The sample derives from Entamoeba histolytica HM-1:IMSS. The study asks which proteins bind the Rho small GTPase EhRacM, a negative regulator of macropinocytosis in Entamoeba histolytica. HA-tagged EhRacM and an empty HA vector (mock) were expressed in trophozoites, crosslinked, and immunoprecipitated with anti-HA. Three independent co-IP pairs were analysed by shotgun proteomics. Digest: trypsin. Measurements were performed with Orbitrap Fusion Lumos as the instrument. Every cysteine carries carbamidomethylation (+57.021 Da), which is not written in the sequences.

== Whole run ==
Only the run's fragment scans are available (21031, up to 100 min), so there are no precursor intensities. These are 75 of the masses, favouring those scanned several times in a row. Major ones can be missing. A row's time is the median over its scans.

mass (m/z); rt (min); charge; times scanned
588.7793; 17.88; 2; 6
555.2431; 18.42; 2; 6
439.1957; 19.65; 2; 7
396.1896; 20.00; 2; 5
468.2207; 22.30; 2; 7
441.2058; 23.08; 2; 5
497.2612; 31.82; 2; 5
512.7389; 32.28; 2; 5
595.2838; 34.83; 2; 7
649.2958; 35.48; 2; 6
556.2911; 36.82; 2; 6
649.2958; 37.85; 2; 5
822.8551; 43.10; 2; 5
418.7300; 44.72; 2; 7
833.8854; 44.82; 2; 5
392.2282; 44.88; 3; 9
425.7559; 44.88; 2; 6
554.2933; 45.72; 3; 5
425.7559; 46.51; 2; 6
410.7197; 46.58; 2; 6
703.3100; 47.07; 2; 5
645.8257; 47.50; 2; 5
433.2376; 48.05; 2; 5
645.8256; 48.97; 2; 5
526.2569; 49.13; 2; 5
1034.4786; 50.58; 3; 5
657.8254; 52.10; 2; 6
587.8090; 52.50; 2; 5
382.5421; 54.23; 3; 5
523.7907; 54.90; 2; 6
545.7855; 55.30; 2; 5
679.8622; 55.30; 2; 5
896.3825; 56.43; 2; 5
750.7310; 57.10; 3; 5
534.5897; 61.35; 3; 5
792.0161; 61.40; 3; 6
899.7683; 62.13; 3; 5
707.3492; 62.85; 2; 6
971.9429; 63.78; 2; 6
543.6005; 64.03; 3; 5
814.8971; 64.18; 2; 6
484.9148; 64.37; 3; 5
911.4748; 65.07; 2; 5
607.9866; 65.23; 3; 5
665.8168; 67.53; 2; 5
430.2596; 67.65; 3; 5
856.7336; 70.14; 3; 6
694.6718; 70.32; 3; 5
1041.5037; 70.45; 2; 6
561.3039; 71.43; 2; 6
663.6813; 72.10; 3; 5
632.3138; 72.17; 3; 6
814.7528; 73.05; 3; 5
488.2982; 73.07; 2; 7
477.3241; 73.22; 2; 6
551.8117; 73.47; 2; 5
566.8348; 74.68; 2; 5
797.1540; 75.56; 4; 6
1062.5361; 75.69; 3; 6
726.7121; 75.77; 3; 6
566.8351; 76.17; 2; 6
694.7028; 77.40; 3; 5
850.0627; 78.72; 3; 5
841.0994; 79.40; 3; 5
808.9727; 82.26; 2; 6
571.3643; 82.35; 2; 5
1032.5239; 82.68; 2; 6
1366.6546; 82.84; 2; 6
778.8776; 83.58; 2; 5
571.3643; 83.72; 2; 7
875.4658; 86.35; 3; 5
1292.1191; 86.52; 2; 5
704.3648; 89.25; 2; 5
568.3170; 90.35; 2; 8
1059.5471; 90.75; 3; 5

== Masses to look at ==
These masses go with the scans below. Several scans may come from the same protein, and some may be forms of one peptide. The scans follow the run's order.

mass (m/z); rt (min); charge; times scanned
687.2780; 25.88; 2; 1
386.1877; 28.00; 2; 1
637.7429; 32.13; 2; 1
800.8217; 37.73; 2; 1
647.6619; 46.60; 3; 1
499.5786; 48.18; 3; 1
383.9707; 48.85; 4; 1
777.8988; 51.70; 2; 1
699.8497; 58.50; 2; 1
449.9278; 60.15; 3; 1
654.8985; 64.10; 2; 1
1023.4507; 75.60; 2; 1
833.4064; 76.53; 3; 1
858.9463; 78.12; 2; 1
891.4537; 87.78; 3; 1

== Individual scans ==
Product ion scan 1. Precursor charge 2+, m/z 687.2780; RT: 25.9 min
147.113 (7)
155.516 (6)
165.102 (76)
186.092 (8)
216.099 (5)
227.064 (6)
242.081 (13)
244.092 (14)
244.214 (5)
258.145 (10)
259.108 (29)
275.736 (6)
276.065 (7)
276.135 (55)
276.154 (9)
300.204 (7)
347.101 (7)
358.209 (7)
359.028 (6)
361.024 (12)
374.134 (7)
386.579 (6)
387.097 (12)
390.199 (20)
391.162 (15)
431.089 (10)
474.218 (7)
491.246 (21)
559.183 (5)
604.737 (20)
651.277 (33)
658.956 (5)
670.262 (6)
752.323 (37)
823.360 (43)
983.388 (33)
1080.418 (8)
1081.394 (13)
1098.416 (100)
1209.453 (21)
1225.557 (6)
Fragment annotation: 147.113 (y1+ +K), 276.154 (y2+ +E), 390.199 (y3+ +N), 491.246 (y4+ +T), 651.277 (y5+ +C), 752.323 (y6+ +T), 823.360 (y7+ +A), 983.388 (y8+ +C), 276.135 (b2+ +FQ), 391.162 (b3+ +D), 1098.416 (b9+), 258.145 (y2-H2O+), 474.218 (y4-NH3+), 1080.418 (y9-H2O+), 1081.394 (y9-NH3+), 604.737 (y10-H2O++), 259.108 (b2-NH3+), 374.134 (b3-NH3+), 216.099 (internal-TN), 244.092 (internal-QD), 276.065 (internal-DC), 347.101 (internal-DCA)
Proposed sequence: FQDCATCTNEK
Confidence: confident

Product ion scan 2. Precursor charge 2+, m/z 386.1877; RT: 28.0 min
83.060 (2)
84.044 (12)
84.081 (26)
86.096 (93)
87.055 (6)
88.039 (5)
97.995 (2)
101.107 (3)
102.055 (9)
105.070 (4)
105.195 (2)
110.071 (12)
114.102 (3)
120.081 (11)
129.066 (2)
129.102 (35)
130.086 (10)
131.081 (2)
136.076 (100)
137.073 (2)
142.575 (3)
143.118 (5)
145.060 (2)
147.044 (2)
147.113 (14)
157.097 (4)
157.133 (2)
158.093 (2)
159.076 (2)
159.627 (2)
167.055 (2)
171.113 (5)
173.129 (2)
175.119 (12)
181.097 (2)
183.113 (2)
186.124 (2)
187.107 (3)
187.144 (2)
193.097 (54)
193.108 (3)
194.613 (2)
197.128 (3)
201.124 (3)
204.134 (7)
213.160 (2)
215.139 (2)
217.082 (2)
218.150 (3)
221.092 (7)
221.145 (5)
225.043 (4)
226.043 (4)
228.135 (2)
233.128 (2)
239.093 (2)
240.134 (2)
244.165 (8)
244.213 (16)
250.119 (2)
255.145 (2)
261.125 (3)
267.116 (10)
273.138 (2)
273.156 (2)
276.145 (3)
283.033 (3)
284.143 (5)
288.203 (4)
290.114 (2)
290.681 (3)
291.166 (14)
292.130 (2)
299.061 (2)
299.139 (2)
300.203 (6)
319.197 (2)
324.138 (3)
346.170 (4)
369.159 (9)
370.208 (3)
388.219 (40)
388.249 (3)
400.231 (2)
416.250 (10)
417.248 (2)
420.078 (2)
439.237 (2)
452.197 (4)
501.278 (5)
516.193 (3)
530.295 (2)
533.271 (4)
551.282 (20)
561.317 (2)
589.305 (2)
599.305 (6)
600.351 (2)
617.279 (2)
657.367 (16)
Fragment annotation: 147.113 (y1+ +K), 204.134 (y2+ +G), 291.166 (y3+ +S), 388.219 (y4+ +P), 194.613 (y4++), 551.282 (y5+ +Y), 276.145 (y5++), 221.092 (b2+ +GY), 129.102 (y1-H2O+), 130.086 (y1-NH3+), 186.124 (y2-H2O+), 187.107 (y2-NH3+), 273.156 (y3-H2O+), 370.208 (y4-H2O+), 533.271 (y5-H2O+), 193.097 (a2+), 84.081 (Imm-K-NH3), 101.107 (Imm-K), 136.076 (Imm-Y)
Proposed sequence: GYYPSGK
Confidence: confident

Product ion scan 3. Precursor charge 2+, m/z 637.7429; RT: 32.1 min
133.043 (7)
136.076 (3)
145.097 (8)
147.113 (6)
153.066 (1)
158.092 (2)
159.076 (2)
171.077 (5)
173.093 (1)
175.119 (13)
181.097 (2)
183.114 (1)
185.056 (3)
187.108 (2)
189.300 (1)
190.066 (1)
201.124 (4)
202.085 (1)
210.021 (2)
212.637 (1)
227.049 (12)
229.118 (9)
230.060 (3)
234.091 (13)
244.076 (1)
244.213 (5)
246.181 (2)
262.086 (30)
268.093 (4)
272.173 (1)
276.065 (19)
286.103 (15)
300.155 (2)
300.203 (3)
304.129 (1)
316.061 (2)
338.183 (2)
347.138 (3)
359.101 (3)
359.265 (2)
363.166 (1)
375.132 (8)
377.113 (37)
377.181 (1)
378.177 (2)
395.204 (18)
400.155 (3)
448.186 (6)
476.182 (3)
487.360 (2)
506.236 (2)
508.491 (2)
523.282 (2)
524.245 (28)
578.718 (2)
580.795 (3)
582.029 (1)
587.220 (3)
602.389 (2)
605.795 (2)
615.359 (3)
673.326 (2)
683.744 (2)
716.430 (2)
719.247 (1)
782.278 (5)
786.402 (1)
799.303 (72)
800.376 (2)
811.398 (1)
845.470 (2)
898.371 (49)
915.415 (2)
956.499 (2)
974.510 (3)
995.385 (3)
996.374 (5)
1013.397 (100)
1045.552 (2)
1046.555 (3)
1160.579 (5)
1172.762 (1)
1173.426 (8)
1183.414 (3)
Fragment annotation: 175.119 (y1+ +R), 338.183 (y2+ +Y), 395.204 (y3+ +G), 524.245 (y4+ +E), 799.303 (y6+ +CD), 400.155 (y6++), 898.371 (y7+ +V), 1013.397 (y8+ +D), 1173.426 (y9+ +C), 587.220 (y9++), 262.086 (b2+ +TC), 377.113 (b3+ +D), 476.182 (b4+ +V), 158.092 (y1-NH3+), 378.177 (y3-NH3+), 506.236 (y4-H2O+), 782.278 (y6-NH3+), 995.385 (y8-H2O+), 996.374 (y8-NH3+), 244.076 (b2-H2O+), 359.101 (b3-H2O+), 234.091 (a2+), 448.186 (a4+), 276.065 (internal-CD), 375.132 (internal-CDV), 133.043 (Imm-C(cam)), 136.076 (Imm-Y)
Proposed sequence: TCDVCDEGYR
Confidence: confident

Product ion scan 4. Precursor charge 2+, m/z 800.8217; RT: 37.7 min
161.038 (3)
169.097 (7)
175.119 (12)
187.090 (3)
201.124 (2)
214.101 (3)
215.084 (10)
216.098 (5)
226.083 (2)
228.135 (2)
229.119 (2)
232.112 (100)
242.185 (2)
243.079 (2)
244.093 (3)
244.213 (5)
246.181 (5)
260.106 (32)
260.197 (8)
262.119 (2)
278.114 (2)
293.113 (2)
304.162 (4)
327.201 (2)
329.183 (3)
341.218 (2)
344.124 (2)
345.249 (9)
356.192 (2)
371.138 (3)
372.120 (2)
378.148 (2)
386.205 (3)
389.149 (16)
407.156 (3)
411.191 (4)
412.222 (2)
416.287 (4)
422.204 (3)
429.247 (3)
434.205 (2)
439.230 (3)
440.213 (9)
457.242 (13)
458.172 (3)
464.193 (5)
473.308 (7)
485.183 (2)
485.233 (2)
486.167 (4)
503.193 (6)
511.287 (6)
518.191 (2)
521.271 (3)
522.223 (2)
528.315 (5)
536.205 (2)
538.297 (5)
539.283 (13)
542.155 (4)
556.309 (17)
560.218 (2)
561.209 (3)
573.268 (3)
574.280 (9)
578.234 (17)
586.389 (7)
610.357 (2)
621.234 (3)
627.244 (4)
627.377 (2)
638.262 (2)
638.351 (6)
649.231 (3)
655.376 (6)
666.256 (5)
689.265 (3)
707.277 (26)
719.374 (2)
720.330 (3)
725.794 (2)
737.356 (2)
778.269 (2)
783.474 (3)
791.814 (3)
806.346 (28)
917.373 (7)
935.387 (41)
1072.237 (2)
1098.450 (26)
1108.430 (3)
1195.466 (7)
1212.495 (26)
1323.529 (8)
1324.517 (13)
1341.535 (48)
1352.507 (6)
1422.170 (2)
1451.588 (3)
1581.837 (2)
Fragment annotation: 175.119 (y1+ +R), 304.162 (y2+ +E), 464.193 (y3+ +C), 578.234 (y4+ +N), 707.277 (y5+ +E), 806.346 (y6+ +V), 935.387 (y7+ +E), 1098.450 (y8+ +Y), 1212.495 (y9+ +N), 1341.535 (y10+ +E), 260.106 (b2+ +CV), 389.149 (b3+ +E), 503.193 (b4+ +N), 666.256 (b5+ +Y), 561.209 (y4-NH3+), 689.265 (y5-H2O+), 917.373 (y7-H2O+), 1195.466 (y9-NH3+), 1323.529 (y10-H2O+), 1324.517 (y10-NH3+), 371.138 (b3-H2O+), 485.183 (b4-H2O+), 486.167 (b4-NH3+), 649.231 (b5-NH3+), 778.269 (b6-NH3+), 232.112 (a2+), 638.262 (a5+), 791.814 (parent-H2O++), 201.124 (internal-VE-CO), 216.098 (internal-EN-CO), 226.083 (internal-EN-H2O), 229.119 (internal-VE), 244.093 (internal-EN), 278.114 (internal-NY), 293.113 (internal-YE), 407.156 (internal-ENY)
Proposed sequence: CVENYEVENCER
Confidence: confident

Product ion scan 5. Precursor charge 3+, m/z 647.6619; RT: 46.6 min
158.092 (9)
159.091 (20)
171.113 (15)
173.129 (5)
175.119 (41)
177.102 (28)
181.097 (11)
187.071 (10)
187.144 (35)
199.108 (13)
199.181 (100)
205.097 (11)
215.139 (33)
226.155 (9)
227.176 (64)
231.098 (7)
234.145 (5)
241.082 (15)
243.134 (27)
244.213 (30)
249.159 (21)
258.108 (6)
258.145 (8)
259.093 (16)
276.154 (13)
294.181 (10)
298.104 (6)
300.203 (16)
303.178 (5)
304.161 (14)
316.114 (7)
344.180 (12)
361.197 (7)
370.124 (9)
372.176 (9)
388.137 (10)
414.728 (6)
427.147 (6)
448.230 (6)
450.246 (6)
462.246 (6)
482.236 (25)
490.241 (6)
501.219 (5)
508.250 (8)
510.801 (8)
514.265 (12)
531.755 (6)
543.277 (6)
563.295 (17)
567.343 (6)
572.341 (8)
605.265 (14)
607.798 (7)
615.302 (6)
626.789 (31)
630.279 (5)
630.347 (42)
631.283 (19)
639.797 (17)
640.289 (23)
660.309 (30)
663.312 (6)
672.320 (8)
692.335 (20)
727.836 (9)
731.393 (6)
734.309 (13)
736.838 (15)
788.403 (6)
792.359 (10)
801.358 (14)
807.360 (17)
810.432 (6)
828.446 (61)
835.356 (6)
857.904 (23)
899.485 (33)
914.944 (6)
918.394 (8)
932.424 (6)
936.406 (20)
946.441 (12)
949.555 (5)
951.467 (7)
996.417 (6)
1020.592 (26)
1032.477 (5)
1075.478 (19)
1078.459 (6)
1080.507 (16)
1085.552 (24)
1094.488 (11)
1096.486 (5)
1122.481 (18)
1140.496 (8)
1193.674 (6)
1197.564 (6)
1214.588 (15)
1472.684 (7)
Fragment annotation: 276.154 (y2+ +EK), 630.347 (y5+ +PKE), 731.393 (y6+ +T), 828.446 (y7+ +P), 414.728 (y7++), 899.485 (y8+ +A), 450.246 (y8++), 1085.552 (y10+ +GE), 543.277 (y10++), 1214.588 (y11+ +E), 607.798 (y11++), 672.320 (y12++ +E), 1472.684 (y13+ +E), 736.838 (y13++), 801.358 (y14++ +E), 857.904 (y15++ +L), 227.176 (b2+ +IL), 258.145 (y2-H2O+), 810.432 (y7-H2O+), 1197.564 (y11-NH3+), 663.312 (y12-H2O++), 727.836 (y13-H2O++), 792.359 (y14-H2O++), 199.181 (a2+), 258.108 (internal-GEA), 298.104 (internal-EEG-H2O), 316.114 (internal-EEG), 370.124 (internal-EEE-H2O), 372.176 (internal-LEE), 388.137 (internal-EEE), 501.219 (internal-LEEE)
Proposed sequence: ILLEEEEGEAPTPKEEK
Confidence: confident

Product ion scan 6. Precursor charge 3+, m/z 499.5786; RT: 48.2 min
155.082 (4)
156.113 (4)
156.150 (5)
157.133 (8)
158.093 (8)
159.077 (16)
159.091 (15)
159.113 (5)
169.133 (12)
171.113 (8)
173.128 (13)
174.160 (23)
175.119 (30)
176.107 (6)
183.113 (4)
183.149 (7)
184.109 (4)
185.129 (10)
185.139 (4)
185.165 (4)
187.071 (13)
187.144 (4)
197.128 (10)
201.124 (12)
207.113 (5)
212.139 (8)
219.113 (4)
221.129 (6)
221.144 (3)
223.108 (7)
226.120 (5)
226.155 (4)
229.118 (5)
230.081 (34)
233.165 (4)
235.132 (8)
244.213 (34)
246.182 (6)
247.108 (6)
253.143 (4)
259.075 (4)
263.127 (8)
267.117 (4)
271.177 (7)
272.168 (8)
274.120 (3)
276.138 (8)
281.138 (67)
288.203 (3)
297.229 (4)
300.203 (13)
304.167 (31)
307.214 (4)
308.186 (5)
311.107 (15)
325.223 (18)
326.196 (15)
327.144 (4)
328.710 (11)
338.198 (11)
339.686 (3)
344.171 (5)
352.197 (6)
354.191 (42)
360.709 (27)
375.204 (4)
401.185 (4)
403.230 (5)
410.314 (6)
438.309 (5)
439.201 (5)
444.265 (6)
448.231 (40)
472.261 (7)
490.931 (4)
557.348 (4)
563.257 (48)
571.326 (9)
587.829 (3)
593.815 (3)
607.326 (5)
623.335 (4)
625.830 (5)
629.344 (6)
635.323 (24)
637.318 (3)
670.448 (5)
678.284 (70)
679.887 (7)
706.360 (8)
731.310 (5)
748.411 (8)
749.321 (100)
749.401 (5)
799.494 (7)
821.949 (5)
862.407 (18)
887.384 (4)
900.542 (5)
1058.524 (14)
Fragment annotation: 175.119 (y1+ +R), 448.231 (y3+ +SW), 563.257 (y4+ +D), 678.284 (y5+ +D), 749.321 (y6+ +A), 862.407 (y7+ +I), 1058.524 (y9+ +PV), 593.815 (y10++ +K), 311.107 (b2+ +YM[+15.9949]), 439.201 (b3+ +K), 635.323 (b5+ +PV), 748.411 (b6+ +I), 158.093 (y1-NH3+), 344.171 (y2-NH3+), 731.310 (y6-H2O+), 247.108 (b2-CH4SO+), 375.204 (b3-CH4SO+), 571.326 (b5-CH4SO+), 607.326 (a5+), 325.223 (internal-KPV), 438.309 (internal-KPVI), 472.261 (internal-M[+15.9949]KPV), 159.091 (Imm-W)
Proposed sequence: YM[+15.9949]KPVIADDSWR
Confidence: confident

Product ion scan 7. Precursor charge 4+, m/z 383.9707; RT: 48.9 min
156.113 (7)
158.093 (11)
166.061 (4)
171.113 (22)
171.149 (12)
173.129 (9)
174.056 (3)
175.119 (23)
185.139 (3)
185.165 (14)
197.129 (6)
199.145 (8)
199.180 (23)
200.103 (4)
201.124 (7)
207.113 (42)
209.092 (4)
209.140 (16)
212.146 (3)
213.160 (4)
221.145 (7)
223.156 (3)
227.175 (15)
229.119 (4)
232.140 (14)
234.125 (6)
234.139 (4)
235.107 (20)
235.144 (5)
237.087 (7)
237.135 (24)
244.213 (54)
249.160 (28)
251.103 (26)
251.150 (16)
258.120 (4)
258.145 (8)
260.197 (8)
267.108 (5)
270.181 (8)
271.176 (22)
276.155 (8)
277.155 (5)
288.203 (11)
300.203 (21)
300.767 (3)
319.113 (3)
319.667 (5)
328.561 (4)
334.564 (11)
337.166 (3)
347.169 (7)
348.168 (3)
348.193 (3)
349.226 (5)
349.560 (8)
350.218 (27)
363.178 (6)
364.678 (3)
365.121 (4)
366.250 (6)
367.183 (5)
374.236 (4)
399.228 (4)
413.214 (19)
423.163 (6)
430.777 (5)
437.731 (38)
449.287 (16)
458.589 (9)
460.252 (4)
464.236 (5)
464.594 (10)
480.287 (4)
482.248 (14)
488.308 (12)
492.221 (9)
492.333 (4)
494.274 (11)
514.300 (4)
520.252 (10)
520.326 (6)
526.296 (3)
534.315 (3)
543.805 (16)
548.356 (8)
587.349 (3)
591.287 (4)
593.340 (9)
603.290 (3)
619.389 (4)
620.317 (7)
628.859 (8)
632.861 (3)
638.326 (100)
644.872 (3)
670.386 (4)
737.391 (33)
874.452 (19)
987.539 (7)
Fragment annotation: 276.155 (y2+ +EK), 413.214 (y3+ +H), 207.113 (y3++), 638.326 (y5+ +PQ), 319.667 (y5++), 737.391 (y6+ +V), 874.452 (y7+ +H), 437.731 (y7++), 987.539 (y8+ +I), 494.274 (y8++), 543.805 (y9++ +V), 593.340 (y10++ +V), 628.859 (y11++ +A), 277.155 (b2+ +IY), 348.193 (b3+ +A), 258.145 (y2-H2O+), 620.317 (y5-H2O+), 249.160 (a2+), 270.181 (internal-AVV), 350.218 (internal-VIH), 363.178 (internal-PQH), 449.287 (internal-VVIH), 492.221 (internal-PQHE)
Proposed sequence: IYAVVIHVPQHEK
Confidence: confident

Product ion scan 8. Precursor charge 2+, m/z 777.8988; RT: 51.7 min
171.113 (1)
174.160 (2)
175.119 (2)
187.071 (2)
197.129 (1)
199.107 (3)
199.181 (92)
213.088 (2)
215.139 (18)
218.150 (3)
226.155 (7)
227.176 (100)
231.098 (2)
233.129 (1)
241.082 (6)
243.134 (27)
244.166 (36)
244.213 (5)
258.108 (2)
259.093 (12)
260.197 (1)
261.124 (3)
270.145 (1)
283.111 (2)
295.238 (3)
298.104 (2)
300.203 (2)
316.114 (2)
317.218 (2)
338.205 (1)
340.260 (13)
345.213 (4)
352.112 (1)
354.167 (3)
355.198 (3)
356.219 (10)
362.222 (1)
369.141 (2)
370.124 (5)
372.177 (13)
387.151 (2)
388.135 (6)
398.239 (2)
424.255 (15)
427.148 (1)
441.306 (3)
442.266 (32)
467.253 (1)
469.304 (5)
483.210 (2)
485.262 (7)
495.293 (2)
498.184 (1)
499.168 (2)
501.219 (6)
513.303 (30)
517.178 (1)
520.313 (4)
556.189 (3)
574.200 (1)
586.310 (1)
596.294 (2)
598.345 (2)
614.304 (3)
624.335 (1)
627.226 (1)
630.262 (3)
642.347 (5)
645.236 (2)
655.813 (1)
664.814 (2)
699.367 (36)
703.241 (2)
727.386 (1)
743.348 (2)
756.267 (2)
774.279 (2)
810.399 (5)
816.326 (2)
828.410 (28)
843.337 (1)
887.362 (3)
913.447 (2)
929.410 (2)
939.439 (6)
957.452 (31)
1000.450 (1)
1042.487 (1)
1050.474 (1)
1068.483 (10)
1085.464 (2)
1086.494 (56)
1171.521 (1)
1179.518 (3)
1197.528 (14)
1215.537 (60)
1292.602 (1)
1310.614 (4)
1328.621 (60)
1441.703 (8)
Against scan 5, this peptide measures about 386.18 Da lighter. The peaks in common include that scan's b2+. Moved by the same mass: scan 5's y5+ to 244.166 (y2+ here), y6+ to 345.213 (y3+ here), y7+ to 442.266 (y4+ here), y8+ to 513.303 (y5+ here), y10+ to 699.367 (y7+ here).
Fragment annotation: 244.166 (y2+ +PK), 345.213 (y3+ +T), 442.266 (y4+ +P), 513.303 (y5+ +A), 642.347 (y6+ +E), 699.367 (y7+ +G), 828.410 (y8+ +E), 957.452 (y9+ +E), 1086.494 (y10+ +E), 1215.537 (y11+ +E), 1328.621 (y12+ +L), 664.814 (y12++), 1441.703 (y13+ +L), 227.176 (b2+ +IL), 340.260 (b3+ +L), 469.304 (b4+ +E), 598.345 (b5+ +E), 727.386 (b6+ +E), 913.447 (b8+ +EG), 1042.487 (b9+ +E), 226.155 (y2-H2O+), 424.255 (y4-H2O+), 495.293 (y5-H2O+), 624.335 (y6-H2O+), 810.399 (y8-H2O+), 939.439 (y9-H2O+), 1068.483 (y10-H2O+), 1197.528 (y11-H2O+), 1310.614 (y12-H2O+), 655.813 (y12-H2O++), 199.181 (a2+), 441.306 (a4+), 171.113 (internal-PT-CO), 187.071 (internal-EG), 199.107 (internal-PT), 215.139 (internal-LE-CO), 231.098 (internal-EE-CO), 241.082 (internal-EE-H2O), 243.134 (internal-LE), 258.108 (internal-GEA), 259.093 (internal-EE), 270.145 (internal-APT), 298.104 (internal-EEG-H2O), 316.114 (internal-EEG), 338.205 (internal-LLE-H2O), 354.167 (internal-LEE-H2O), 356.219 (internal-LLE), 370.124 (internal-EEE-H2O), 372.177 (internal-LEE), 387.151 (internal-EGEA), 388.135 (internal-EEE), 485.262 (internal-LLEE), 501.219 (internal-LEEE), 517.178 (internal-EEEE)
Proposed sequence: ILLEEEEGEAPTPK
Confidence: confident

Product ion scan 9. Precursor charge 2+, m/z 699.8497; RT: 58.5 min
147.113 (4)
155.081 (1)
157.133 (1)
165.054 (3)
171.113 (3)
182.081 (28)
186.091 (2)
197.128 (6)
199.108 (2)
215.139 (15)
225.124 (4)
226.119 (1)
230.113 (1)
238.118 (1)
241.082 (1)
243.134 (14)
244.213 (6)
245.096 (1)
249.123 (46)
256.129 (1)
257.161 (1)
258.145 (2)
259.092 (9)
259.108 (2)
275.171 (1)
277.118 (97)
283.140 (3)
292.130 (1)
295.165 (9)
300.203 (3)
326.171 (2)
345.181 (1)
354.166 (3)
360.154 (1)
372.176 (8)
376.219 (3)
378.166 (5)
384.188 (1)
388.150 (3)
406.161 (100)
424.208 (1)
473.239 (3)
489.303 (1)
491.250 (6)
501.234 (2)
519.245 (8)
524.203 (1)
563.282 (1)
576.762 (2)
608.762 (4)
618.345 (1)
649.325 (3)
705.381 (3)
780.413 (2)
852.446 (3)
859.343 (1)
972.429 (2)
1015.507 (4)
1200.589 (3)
Fragment annotation: 147.113 (y1+ +K), 275.171 (y2+ +Q), 376.219 (y3+ +T), 489.303 (y4+ +I), 618.345 (y5+ +E), 705.381 (y6+ +S), 852.446 (y7+ +F), 1015.507 (y8+ +Y), 1200.589 (y10+ +GQ), 649.325 (y11++ +P), 199.108 (b2+ +TP), 256.129 (b3+ +G), 384.188 (b4+ +Q), 257.161 (y2-H2O+), 258.145 (y2-NH3+), 563.282 (y9-H2O++), 238.118 (b3-H2O+), 171.113 (a2+)
Proposed sequence: TPGQYFSEITQK
Confidence: fairly confident

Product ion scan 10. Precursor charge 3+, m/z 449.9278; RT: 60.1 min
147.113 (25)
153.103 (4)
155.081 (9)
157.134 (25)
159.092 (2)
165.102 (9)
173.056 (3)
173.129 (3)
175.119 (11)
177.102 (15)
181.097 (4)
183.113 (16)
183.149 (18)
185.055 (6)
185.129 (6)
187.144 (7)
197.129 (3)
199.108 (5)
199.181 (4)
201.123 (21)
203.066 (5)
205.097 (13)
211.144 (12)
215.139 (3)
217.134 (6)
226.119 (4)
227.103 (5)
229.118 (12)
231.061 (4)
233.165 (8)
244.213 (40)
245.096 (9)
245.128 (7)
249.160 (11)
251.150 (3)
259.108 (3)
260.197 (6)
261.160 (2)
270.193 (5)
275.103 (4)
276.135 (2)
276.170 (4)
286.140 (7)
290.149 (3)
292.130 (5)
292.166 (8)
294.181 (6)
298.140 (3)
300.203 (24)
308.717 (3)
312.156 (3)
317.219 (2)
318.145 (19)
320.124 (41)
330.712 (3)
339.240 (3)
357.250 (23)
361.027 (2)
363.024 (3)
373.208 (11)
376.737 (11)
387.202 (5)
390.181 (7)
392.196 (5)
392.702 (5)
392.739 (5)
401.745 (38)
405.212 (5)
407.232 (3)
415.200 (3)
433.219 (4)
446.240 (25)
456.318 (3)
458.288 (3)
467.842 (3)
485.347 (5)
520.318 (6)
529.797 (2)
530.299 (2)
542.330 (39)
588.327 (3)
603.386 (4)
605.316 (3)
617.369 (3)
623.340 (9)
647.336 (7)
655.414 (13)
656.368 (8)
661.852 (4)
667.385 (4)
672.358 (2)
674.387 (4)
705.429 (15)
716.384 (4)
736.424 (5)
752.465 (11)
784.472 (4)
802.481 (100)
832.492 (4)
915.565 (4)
Fragment annotation: 147.113 (y1+ +K), 260.197 (y2+ +L), 357.250 (y3+ +P), 485.347 (y4+ +K), 705.429 (y6+ +GY), 802.481 (y7+ +P), 401.745 (y7++), 915.565 (y8+ +I), 458.288 (y8++), 229.118 (b2+ +LD), 286.140 (b3+ +G), 339.240 (y3-H2O+), 415.200 (b4-H2O+), 201.123 (a2+), 674.387 (parent++), 318.145 (internal-PGY), 320.124 (internal-DGF), 446.240 (internal-PGYK)
Proposed sequence: LDGFIPGYKPLK
Confidence: confident

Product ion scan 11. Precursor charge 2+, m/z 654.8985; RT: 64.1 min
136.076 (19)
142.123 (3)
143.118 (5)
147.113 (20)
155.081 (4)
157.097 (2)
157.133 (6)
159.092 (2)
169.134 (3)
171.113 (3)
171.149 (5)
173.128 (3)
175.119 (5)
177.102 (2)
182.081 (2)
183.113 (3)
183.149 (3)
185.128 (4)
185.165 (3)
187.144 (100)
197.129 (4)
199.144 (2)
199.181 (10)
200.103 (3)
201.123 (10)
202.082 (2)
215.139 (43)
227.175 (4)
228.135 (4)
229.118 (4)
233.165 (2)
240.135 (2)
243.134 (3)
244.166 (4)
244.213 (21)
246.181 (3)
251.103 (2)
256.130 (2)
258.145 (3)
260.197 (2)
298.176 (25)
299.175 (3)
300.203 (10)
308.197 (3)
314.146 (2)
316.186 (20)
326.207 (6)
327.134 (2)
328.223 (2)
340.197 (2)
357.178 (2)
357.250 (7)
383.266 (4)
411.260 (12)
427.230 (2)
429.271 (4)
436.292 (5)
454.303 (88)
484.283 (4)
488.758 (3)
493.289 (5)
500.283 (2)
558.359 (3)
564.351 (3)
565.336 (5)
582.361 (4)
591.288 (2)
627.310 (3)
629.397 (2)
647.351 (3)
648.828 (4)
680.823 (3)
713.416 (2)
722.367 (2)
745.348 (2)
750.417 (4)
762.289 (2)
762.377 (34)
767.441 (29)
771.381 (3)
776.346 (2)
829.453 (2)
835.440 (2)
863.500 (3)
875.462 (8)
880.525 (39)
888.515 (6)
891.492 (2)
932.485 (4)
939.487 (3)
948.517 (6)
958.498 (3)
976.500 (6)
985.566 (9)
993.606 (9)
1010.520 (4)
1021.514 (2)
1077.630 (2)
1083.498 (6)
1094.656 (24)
Fragment annotation: 147.113 (y1+ +K), 260.197 (y2+ +L), 357.250 (y3+ +P), 454.303 (y4+ +P), 582.361 (y5+ +Q), 767.441 (y7+ +NA), 880.525 (y8+ +L), 993.606 (y9+ +I), 1094.656 (y10+ +T), 215.139 (b2+ +TI), 316.186 (b3+ +T), 429.271 (b4+ +I), 436.292 (y4-H2O+), 565.336 (y5-NH3+), 750.417 (y7-NH3+), 863.500 (y8-NH3+), 1077.630 (y10-NH3+), 197.129 (b2-H2O+), 298.176 (b3-H2O+), 411.260 (b4-H2O+), 187.144 (a2+), 199.181 (internal-IL-CO), 200.103 (internal-AQ), 227.175 (internal-IL), 228.135 (internal-LN), 308.197 (internal-PPL), 314.146 (internal-NAQ), 328.223 (internal-ITI), 427.230 (internal-LNAQ)
Proposed sequence: TITILNAQPPLK
Confidence: confident

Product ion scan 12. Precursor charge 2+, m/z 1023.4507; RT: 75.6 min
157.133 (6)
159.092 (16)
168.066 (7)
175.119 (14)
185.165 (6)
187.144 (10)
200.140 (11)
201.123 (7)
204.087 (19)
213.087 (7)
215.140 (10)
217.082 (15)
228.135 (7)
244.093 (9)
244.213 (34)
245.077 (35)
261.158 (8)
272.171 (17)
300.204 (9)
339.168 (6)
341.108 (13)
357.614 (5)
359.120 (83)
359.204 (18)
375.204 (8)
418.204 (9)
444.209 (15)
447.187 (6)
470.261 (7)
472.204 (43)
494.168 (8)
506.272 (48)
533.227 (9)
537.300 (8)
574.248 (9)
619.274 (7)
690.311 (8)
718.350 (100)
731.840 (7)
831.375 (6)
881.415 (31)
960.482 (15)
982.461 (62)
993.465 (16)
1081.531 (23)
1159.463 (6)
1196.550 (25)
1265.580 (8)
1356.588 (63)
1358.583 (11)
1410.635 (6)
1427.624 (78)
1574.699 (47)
Fragment annotation: 175.119 (y1+ +R), 272.171 (y2+ +P), 359.204 (y3+ +S), 506.272 (y4+ +F), 718.350 (y6+ +PD), 881.415 (y7+ +Y), 982.461 (y8+ +T), 1081.531 (y9+ +V), 1196.550 (y10+ +D), 1356.588 (y11+ +C), 1427.624 (y12+ +A), 1574.699 (y13+ +F), 245.077 (b2+ +DE), 359.120 (b3+ +N), 472.204 (b4+ +L), 619.274 (b5+ +F), 690.311 (b6+ +A), 341.108 (b3-H2O+), 217.082 (a2+), 444.209 (a4+), 200.140 (internal-NL-CO), 201.123 (internal-VT), 213.087 (internal-PD), 228.135 (internal-NL), 244.093 (internal-EN), 261.158 (internal-LF), 375.204 (internal-NLF), 447.187 (internal-PDFS), 494.168 (internal-FACD)
Proposed sequence: DENLFACDVTYPDFSPR
Confidence: confident

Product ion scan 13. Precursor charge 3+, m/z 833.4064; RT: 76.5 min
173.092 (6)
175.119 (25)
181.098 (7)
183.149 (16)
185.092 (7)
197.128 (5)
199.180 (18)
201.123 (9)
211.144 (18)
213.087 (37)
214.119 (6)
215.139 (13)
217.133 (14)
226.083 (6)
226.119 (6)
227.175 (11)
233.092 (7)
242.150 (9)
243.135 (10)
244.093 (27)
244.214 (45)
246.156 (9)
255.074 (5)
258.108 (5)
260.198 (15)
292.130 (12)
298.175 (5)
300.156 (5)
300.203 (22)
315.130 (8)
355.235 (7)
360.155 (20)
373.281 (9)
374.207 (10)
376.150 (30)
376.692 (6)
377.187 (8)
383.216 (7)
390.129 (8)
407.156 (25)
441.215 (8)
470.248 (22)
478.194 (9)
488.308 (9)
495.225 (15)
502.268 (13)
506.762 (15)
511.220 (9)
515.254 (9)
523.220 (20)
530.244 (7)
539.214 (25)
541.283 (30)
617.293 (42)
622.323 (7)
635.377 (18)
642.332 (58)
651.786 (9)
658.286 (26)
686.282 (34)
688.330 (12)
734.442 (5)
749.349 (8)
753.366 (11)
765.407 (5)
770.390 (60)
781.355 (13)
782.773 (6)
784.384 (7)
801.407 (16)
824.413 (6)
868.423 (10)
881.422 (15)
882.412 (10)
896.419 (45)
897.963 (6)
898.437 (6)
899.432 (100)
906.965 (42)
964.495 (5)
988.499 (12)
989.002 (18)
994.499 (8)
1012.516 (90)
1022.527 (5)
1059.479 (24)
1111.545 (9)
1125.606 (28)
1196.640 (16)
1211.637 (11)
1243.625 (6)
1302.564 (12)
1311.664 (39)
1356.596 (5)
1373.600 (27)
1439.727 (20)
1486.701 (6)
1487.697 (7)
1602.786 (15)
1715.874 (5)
Fragment annotation: 175.119 (y1+ +R), 246.156 (y2+ +A), 383.216 (y3+ +H), 470.248 (y4+ +S), 541.283 (y5+ +A), 642.332 (y6+ +T), 770.390 (y7+ +Q), 899.432 (y8+ +E), 1012.516 (y9+ +L), 506.762 (y9++), 1125.606 (y10+ +L), 1196.640 (y11+ +A), 1311.664 (y12+ +D), 1439.727 (y13+ +Q), 1602.786 (y14+ +Y), 1715.874 (y15+ +L), 906.965 (y16++ +P), 988.499 (y17++ +Y), 784.384 (y20+++ +PDY), 360.155 (b3+ +FPD), 523.220 (b4+ +Y), 686.282 (b5+ +Y), 896.419 (b7+ +PL), 1059.479 (b8+ +Y), 1302.564 (b10+ +QD), 1373.600 (b11+ +A), 1486.701 (b12+ +L), 753.366 (y7-NH3+), 376.692 (y7-H2O++), 377.187 (y7-NH3++), 881.422 (y8-H2O+), 882.412 (y8-NH3+), 441.215 (y8-H2O++), 994.499 (y9-H2O+), 897.963 (y16-H2O++), 217.133 (a2+), 495.225 (a4+), 658.286 (a5+), 868.423 (a7+), 173.092 (internal-TA), 183.149 (internal-PL-CO), 185.092 (internal-PD-CO), 199.180 (internal-LL-CO), 211.144 (internal-PL), 213.087 (internal-PD), 215.139 (internal-LE-CO), 227.175 (internal-LL), 243.135 (internal-LE), 244.093 (internal-QD), 258.108 (internal-EQ), 292.130 (internal-YQ), 300.156 (internal-DAL), 315.130 (internal-QDA), 374.207 (internal-YPL), 376.150 (internal-PDY), 407.156 (internal-YQD), 478.194 (internal-YQDA), 502.268 (internal-PLYQ), 539.214 (internal-PDYY), 617.293 (internal-PLYQD), 688.330 (internal-PLYQDA), 749.349 (internal-PDYYPL), 989.002 (y17++ 13C), 1487.697 (b12+ 13C)
Proposed sequence: FPDYYPLYQDALLEQTASHAR
Confidence: confident

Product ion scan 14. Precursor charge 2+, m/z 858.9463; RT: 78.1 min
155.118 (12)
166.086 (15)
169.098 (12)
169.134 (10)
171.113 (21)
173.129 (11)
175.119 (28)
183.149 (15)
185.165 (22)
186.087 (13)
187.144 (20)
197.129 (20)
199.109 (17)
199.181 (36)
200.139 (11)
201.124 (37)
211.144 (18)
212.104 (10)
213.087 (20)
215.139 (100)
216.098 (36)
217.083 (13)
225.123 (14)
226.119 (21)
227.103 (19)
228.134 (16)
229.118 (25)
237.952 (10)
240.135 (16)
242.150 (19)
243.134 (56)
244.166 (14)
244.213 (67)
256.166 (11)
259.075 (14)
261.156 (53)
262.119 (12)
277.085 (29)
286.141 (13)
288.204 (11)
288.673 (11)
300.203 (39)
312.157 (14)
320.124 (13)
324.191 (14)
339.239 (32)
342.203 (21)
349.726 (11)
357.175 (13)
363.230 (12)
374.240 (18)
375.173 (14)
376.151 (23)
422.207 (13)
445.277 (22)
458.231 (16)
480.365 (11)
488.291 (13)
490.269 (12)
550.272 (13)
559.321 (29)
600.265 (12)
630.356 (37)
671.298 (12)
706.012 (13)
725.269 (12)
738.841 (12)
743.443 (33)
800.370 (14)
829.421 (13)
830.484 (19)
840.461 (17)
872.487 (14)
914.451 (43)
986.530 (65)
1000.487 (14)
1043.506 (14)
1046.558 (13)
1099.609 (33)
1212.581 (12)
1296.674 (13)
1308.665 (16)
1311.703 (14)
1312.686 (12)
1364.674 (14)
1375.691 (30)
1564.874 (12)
Fragment annotation: 261.156 (y2+ +NK), 374.240 (y3+ +L), 445.277 (y4+ +A), 559.321 (y5+ +N), 630.356 (y6+ +A), 743.443 (y7+ +L), 872.487 (y8+ +E), 986.530 (y9+ +N), 1099.609 (y10+ +I), 1375.691 (y12+ +EM[+15.9949]), 243.134 (b2+ +EI), 342.203 (b3+ +V), 225.123 (b2-H2O+), 324.191 (b3-H2O+), 600.265 (b5-H2O+), 215.139 (a2+), 357.175 (internal-INE), 375.173 (internal-M[+15.9949]IN), 376.151 (internal-VEM[+15.9949])
Proposed sequence: EIVEM[+15.9949]INELANALNK
Confidence: confident

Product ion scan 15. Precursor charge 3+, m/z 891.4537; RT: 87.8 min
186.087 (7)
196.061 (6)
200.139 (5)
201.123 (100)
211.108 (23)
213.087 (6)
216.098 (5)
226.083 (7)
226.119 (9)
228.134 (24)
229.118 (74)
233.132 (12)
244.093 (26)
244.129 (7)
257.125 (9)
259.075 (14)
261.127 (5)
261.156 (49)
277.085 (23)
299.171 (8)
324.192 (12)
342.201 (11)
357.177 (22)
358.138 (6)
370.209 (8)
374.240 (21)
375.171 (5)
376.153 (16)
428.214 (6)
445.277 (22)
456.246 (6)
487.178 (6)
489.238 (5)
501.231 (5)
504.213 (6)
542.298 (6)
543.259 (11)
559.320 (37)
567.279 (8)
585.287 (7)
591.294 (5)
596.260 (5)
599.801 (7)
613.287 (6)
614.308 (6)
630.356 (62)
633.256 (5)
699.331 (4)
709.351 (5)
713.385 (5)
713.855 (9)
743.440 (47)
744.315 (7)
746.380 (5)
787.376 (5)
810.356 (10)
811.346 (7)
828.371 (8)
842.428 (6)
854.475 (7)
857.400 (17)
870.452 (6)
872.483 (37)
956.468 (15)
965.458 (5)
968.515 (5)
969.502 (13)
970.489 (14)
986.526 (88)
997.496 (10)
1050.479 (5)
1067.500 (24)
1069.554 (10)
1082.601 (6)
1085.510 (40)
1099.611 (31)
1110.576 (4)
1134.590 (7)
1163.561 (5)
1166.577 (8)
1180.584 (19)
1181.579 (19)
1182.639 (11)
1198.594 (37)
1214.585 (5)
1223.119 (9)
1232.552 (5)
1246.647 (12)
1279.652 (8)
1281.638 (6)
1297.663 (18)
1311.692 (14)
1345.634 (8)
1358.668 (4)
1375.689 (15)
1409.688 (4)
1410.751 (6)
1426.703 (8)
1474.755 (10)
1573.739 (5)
Against scan 14, the neutral mass is about 955.46 Da heavier. The peaks in common include that scan's y4+, y5+, y6+, y7+, y8+, y9+, y10+ and y12+. Shifted by that mass: scan 14's b2+ to 1198.594 (b10+ here), b3+ to 1297.663 (b11+ here).
Fragment annotation: 261.156 (y2+ +NK), 374.240 (y3+ +L), 445.277 (y4+ +A), 559.320 (y5+ +N), 630.356 (y6+ +A), 743.440 (y7+ +L), 872.483 (y8+ +E), 986.526 (y9+ +N), 1099.611 (y10+ +I), 1246.647 (y11+ +M[+15.9949]), 1375.689 (y12+ +E), 1474.755 (y13+ +V), 229.118 (b2+ +EV), 342.201 (b3+ +L), 456.246 (b4+ +N), 585.287 (b5+ +E), 699.331 (b6+ +N), 828.371 (b7+ +E), 956.468 (b8+ +K), 1085.510 (b9+ +E), 543.259 (b9++), 1198.594 (b10+ +I), 599.801 (b10++), 1297.663 (b11+ +V), 1426.703 (b12+ +E), 713.855 (b12++), 1573.739 (b13+ +M[+15.9949]), 787.376 (b13++), 965.458 (b16++ +INE), 244.129 (y2-NH3+), 542.298 (y5-NH3+), 854.475 (y8-H2O+), 968.515 (y9-H2O+), 969.502 (y9-NH3+), 1311.692 (y12-CH4SO+), 1358.668 (y12-NH3+), 1410.751 (y13-CH4SO+), 211.108 (b2-H2O+), 324.192 (b3-H2O+), 567.279 (b5-H2O+), 810.356 (b7-H2O+), 811.346 (b7-NH3+), 1067.500 (b9-H2O+), 1180.584 (b10-H2O+), 1181.579 (b10-NH3+), 591.294 (b10-NH3++), 1279.652 (b11-H2O+), 1409.688 (b12-NH3+), 201.123 (a2+), 186.087 (internal-AN), 200.139 (internal-LN-CO), 216.098 (internal-NE-CO), 226.083 (internal-NE-H2O), 228.134 (internal-LN), 233.132 (internal-M[+15.9949]I-CO), 244.093 (internal-NE), 257.125 (internal-ANA), 259.075 (internal-EM[+15.9949]-H2O), 261.127 (internal-M[+15.9949]I), 277.085 (internal-EM[+15.9949]), 299.171 (internal-LAN), 357.177 (internal-LNE), 358.138 (internal-NEN), 370.209 (internal-LANA), 375.171 (internal-M[+15.9949]IN), 376.153 (internal-VEM[+15.9949]), 428.214 (internal-NELA), 487.178 (internal-NENE), 489.238 (internal-IVEM[+15.9949]), 501.231 (internal-ENEK), 504.213 (internal-EM[+15.9949]IN)
Proposed sequence: EVLNENEKEIVEM[+15.9949]INELANALNK
Confidence: confident

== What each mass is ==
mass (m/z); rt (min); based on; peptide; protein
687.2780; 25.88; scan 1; FQDCATCTNEK; CXXC-rich protein (C4M7I1)
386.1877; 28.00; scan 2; GYYPSGK; CXXC-rich protein (C4M7I1)
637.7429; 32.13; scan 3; TCDVCDEGYR; CXXC-rich protein (C4M7I1)
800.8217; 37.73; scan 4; CVENYEVENCER; CXXC-rich protein (C4M7I1)
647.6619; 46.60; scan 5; ILLEEEEGEAPTPKEEK; Lysine and glutamic acid-rich protein 1 (KERP1) (C4LXA4)
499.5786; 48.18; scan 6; YM[+15.9949]KPVIADDSWR; CXXC-rich protein (C4M7I1)
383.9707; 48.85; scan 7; IYAVVIHVPQHEK; CXXC-rich protein (C4M7I1)
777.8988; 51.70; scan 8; ILLEEEEGEAPTPK; Lysine and glutamic acid-rich protein 1 (KERP1) (C4LXA4)
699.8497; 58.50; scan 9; TPGQYFSEITQK; CXXC-rich protein (C4M7I1)
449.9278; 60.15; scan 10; LDGFIPGYKPLK; CXXC-rich protein (C4M7I1)
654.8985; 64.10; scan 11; TITILNAQPPLK; Lysine and glutamic acid-rich protein 1 (KERP1) (C4LXA4)
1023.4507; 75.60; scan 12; DENLFACDVTYPDFSPR; CXXC-rich protein (C4M7I1)
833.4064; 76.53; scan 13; FPDYYPLYQDALLEQTASHAR; CXXC-rich protein (C4M7I1)
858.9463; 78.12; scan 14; EIVEM[+15.9949]INELANALNK; Lysine and glutamic acid-rich protein 1 (KERP1) (C4LXA4)
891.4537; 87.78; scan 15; EVLNENEKEIVEM[+15.9949]INELANALNK; Lysine and glutamic acid-rich protein 1 (KERP1) (C4LXA4)

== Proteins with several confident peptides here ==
- Scans 1, 2, 3, 4, 6, 7, 9, 10, 12 and 13: 10 peptides of CXXC-rich protein (EHI_111990, C4M7I1). These scans cover residues 67-78, 91-111, 131-142, 218-234, 256-268, 357-366, 442-452, 470-481, 542-548 and 582-593 of its 1179 residues.
- Scans 5, 8, 11, 14 and 15: 5 peptides of Lysine and glutamic acid-rich protein 1 (KERP1) (EHI_098210, C4LXA4). These scans cover residues 22-56 and 140-156 of its 184 residues.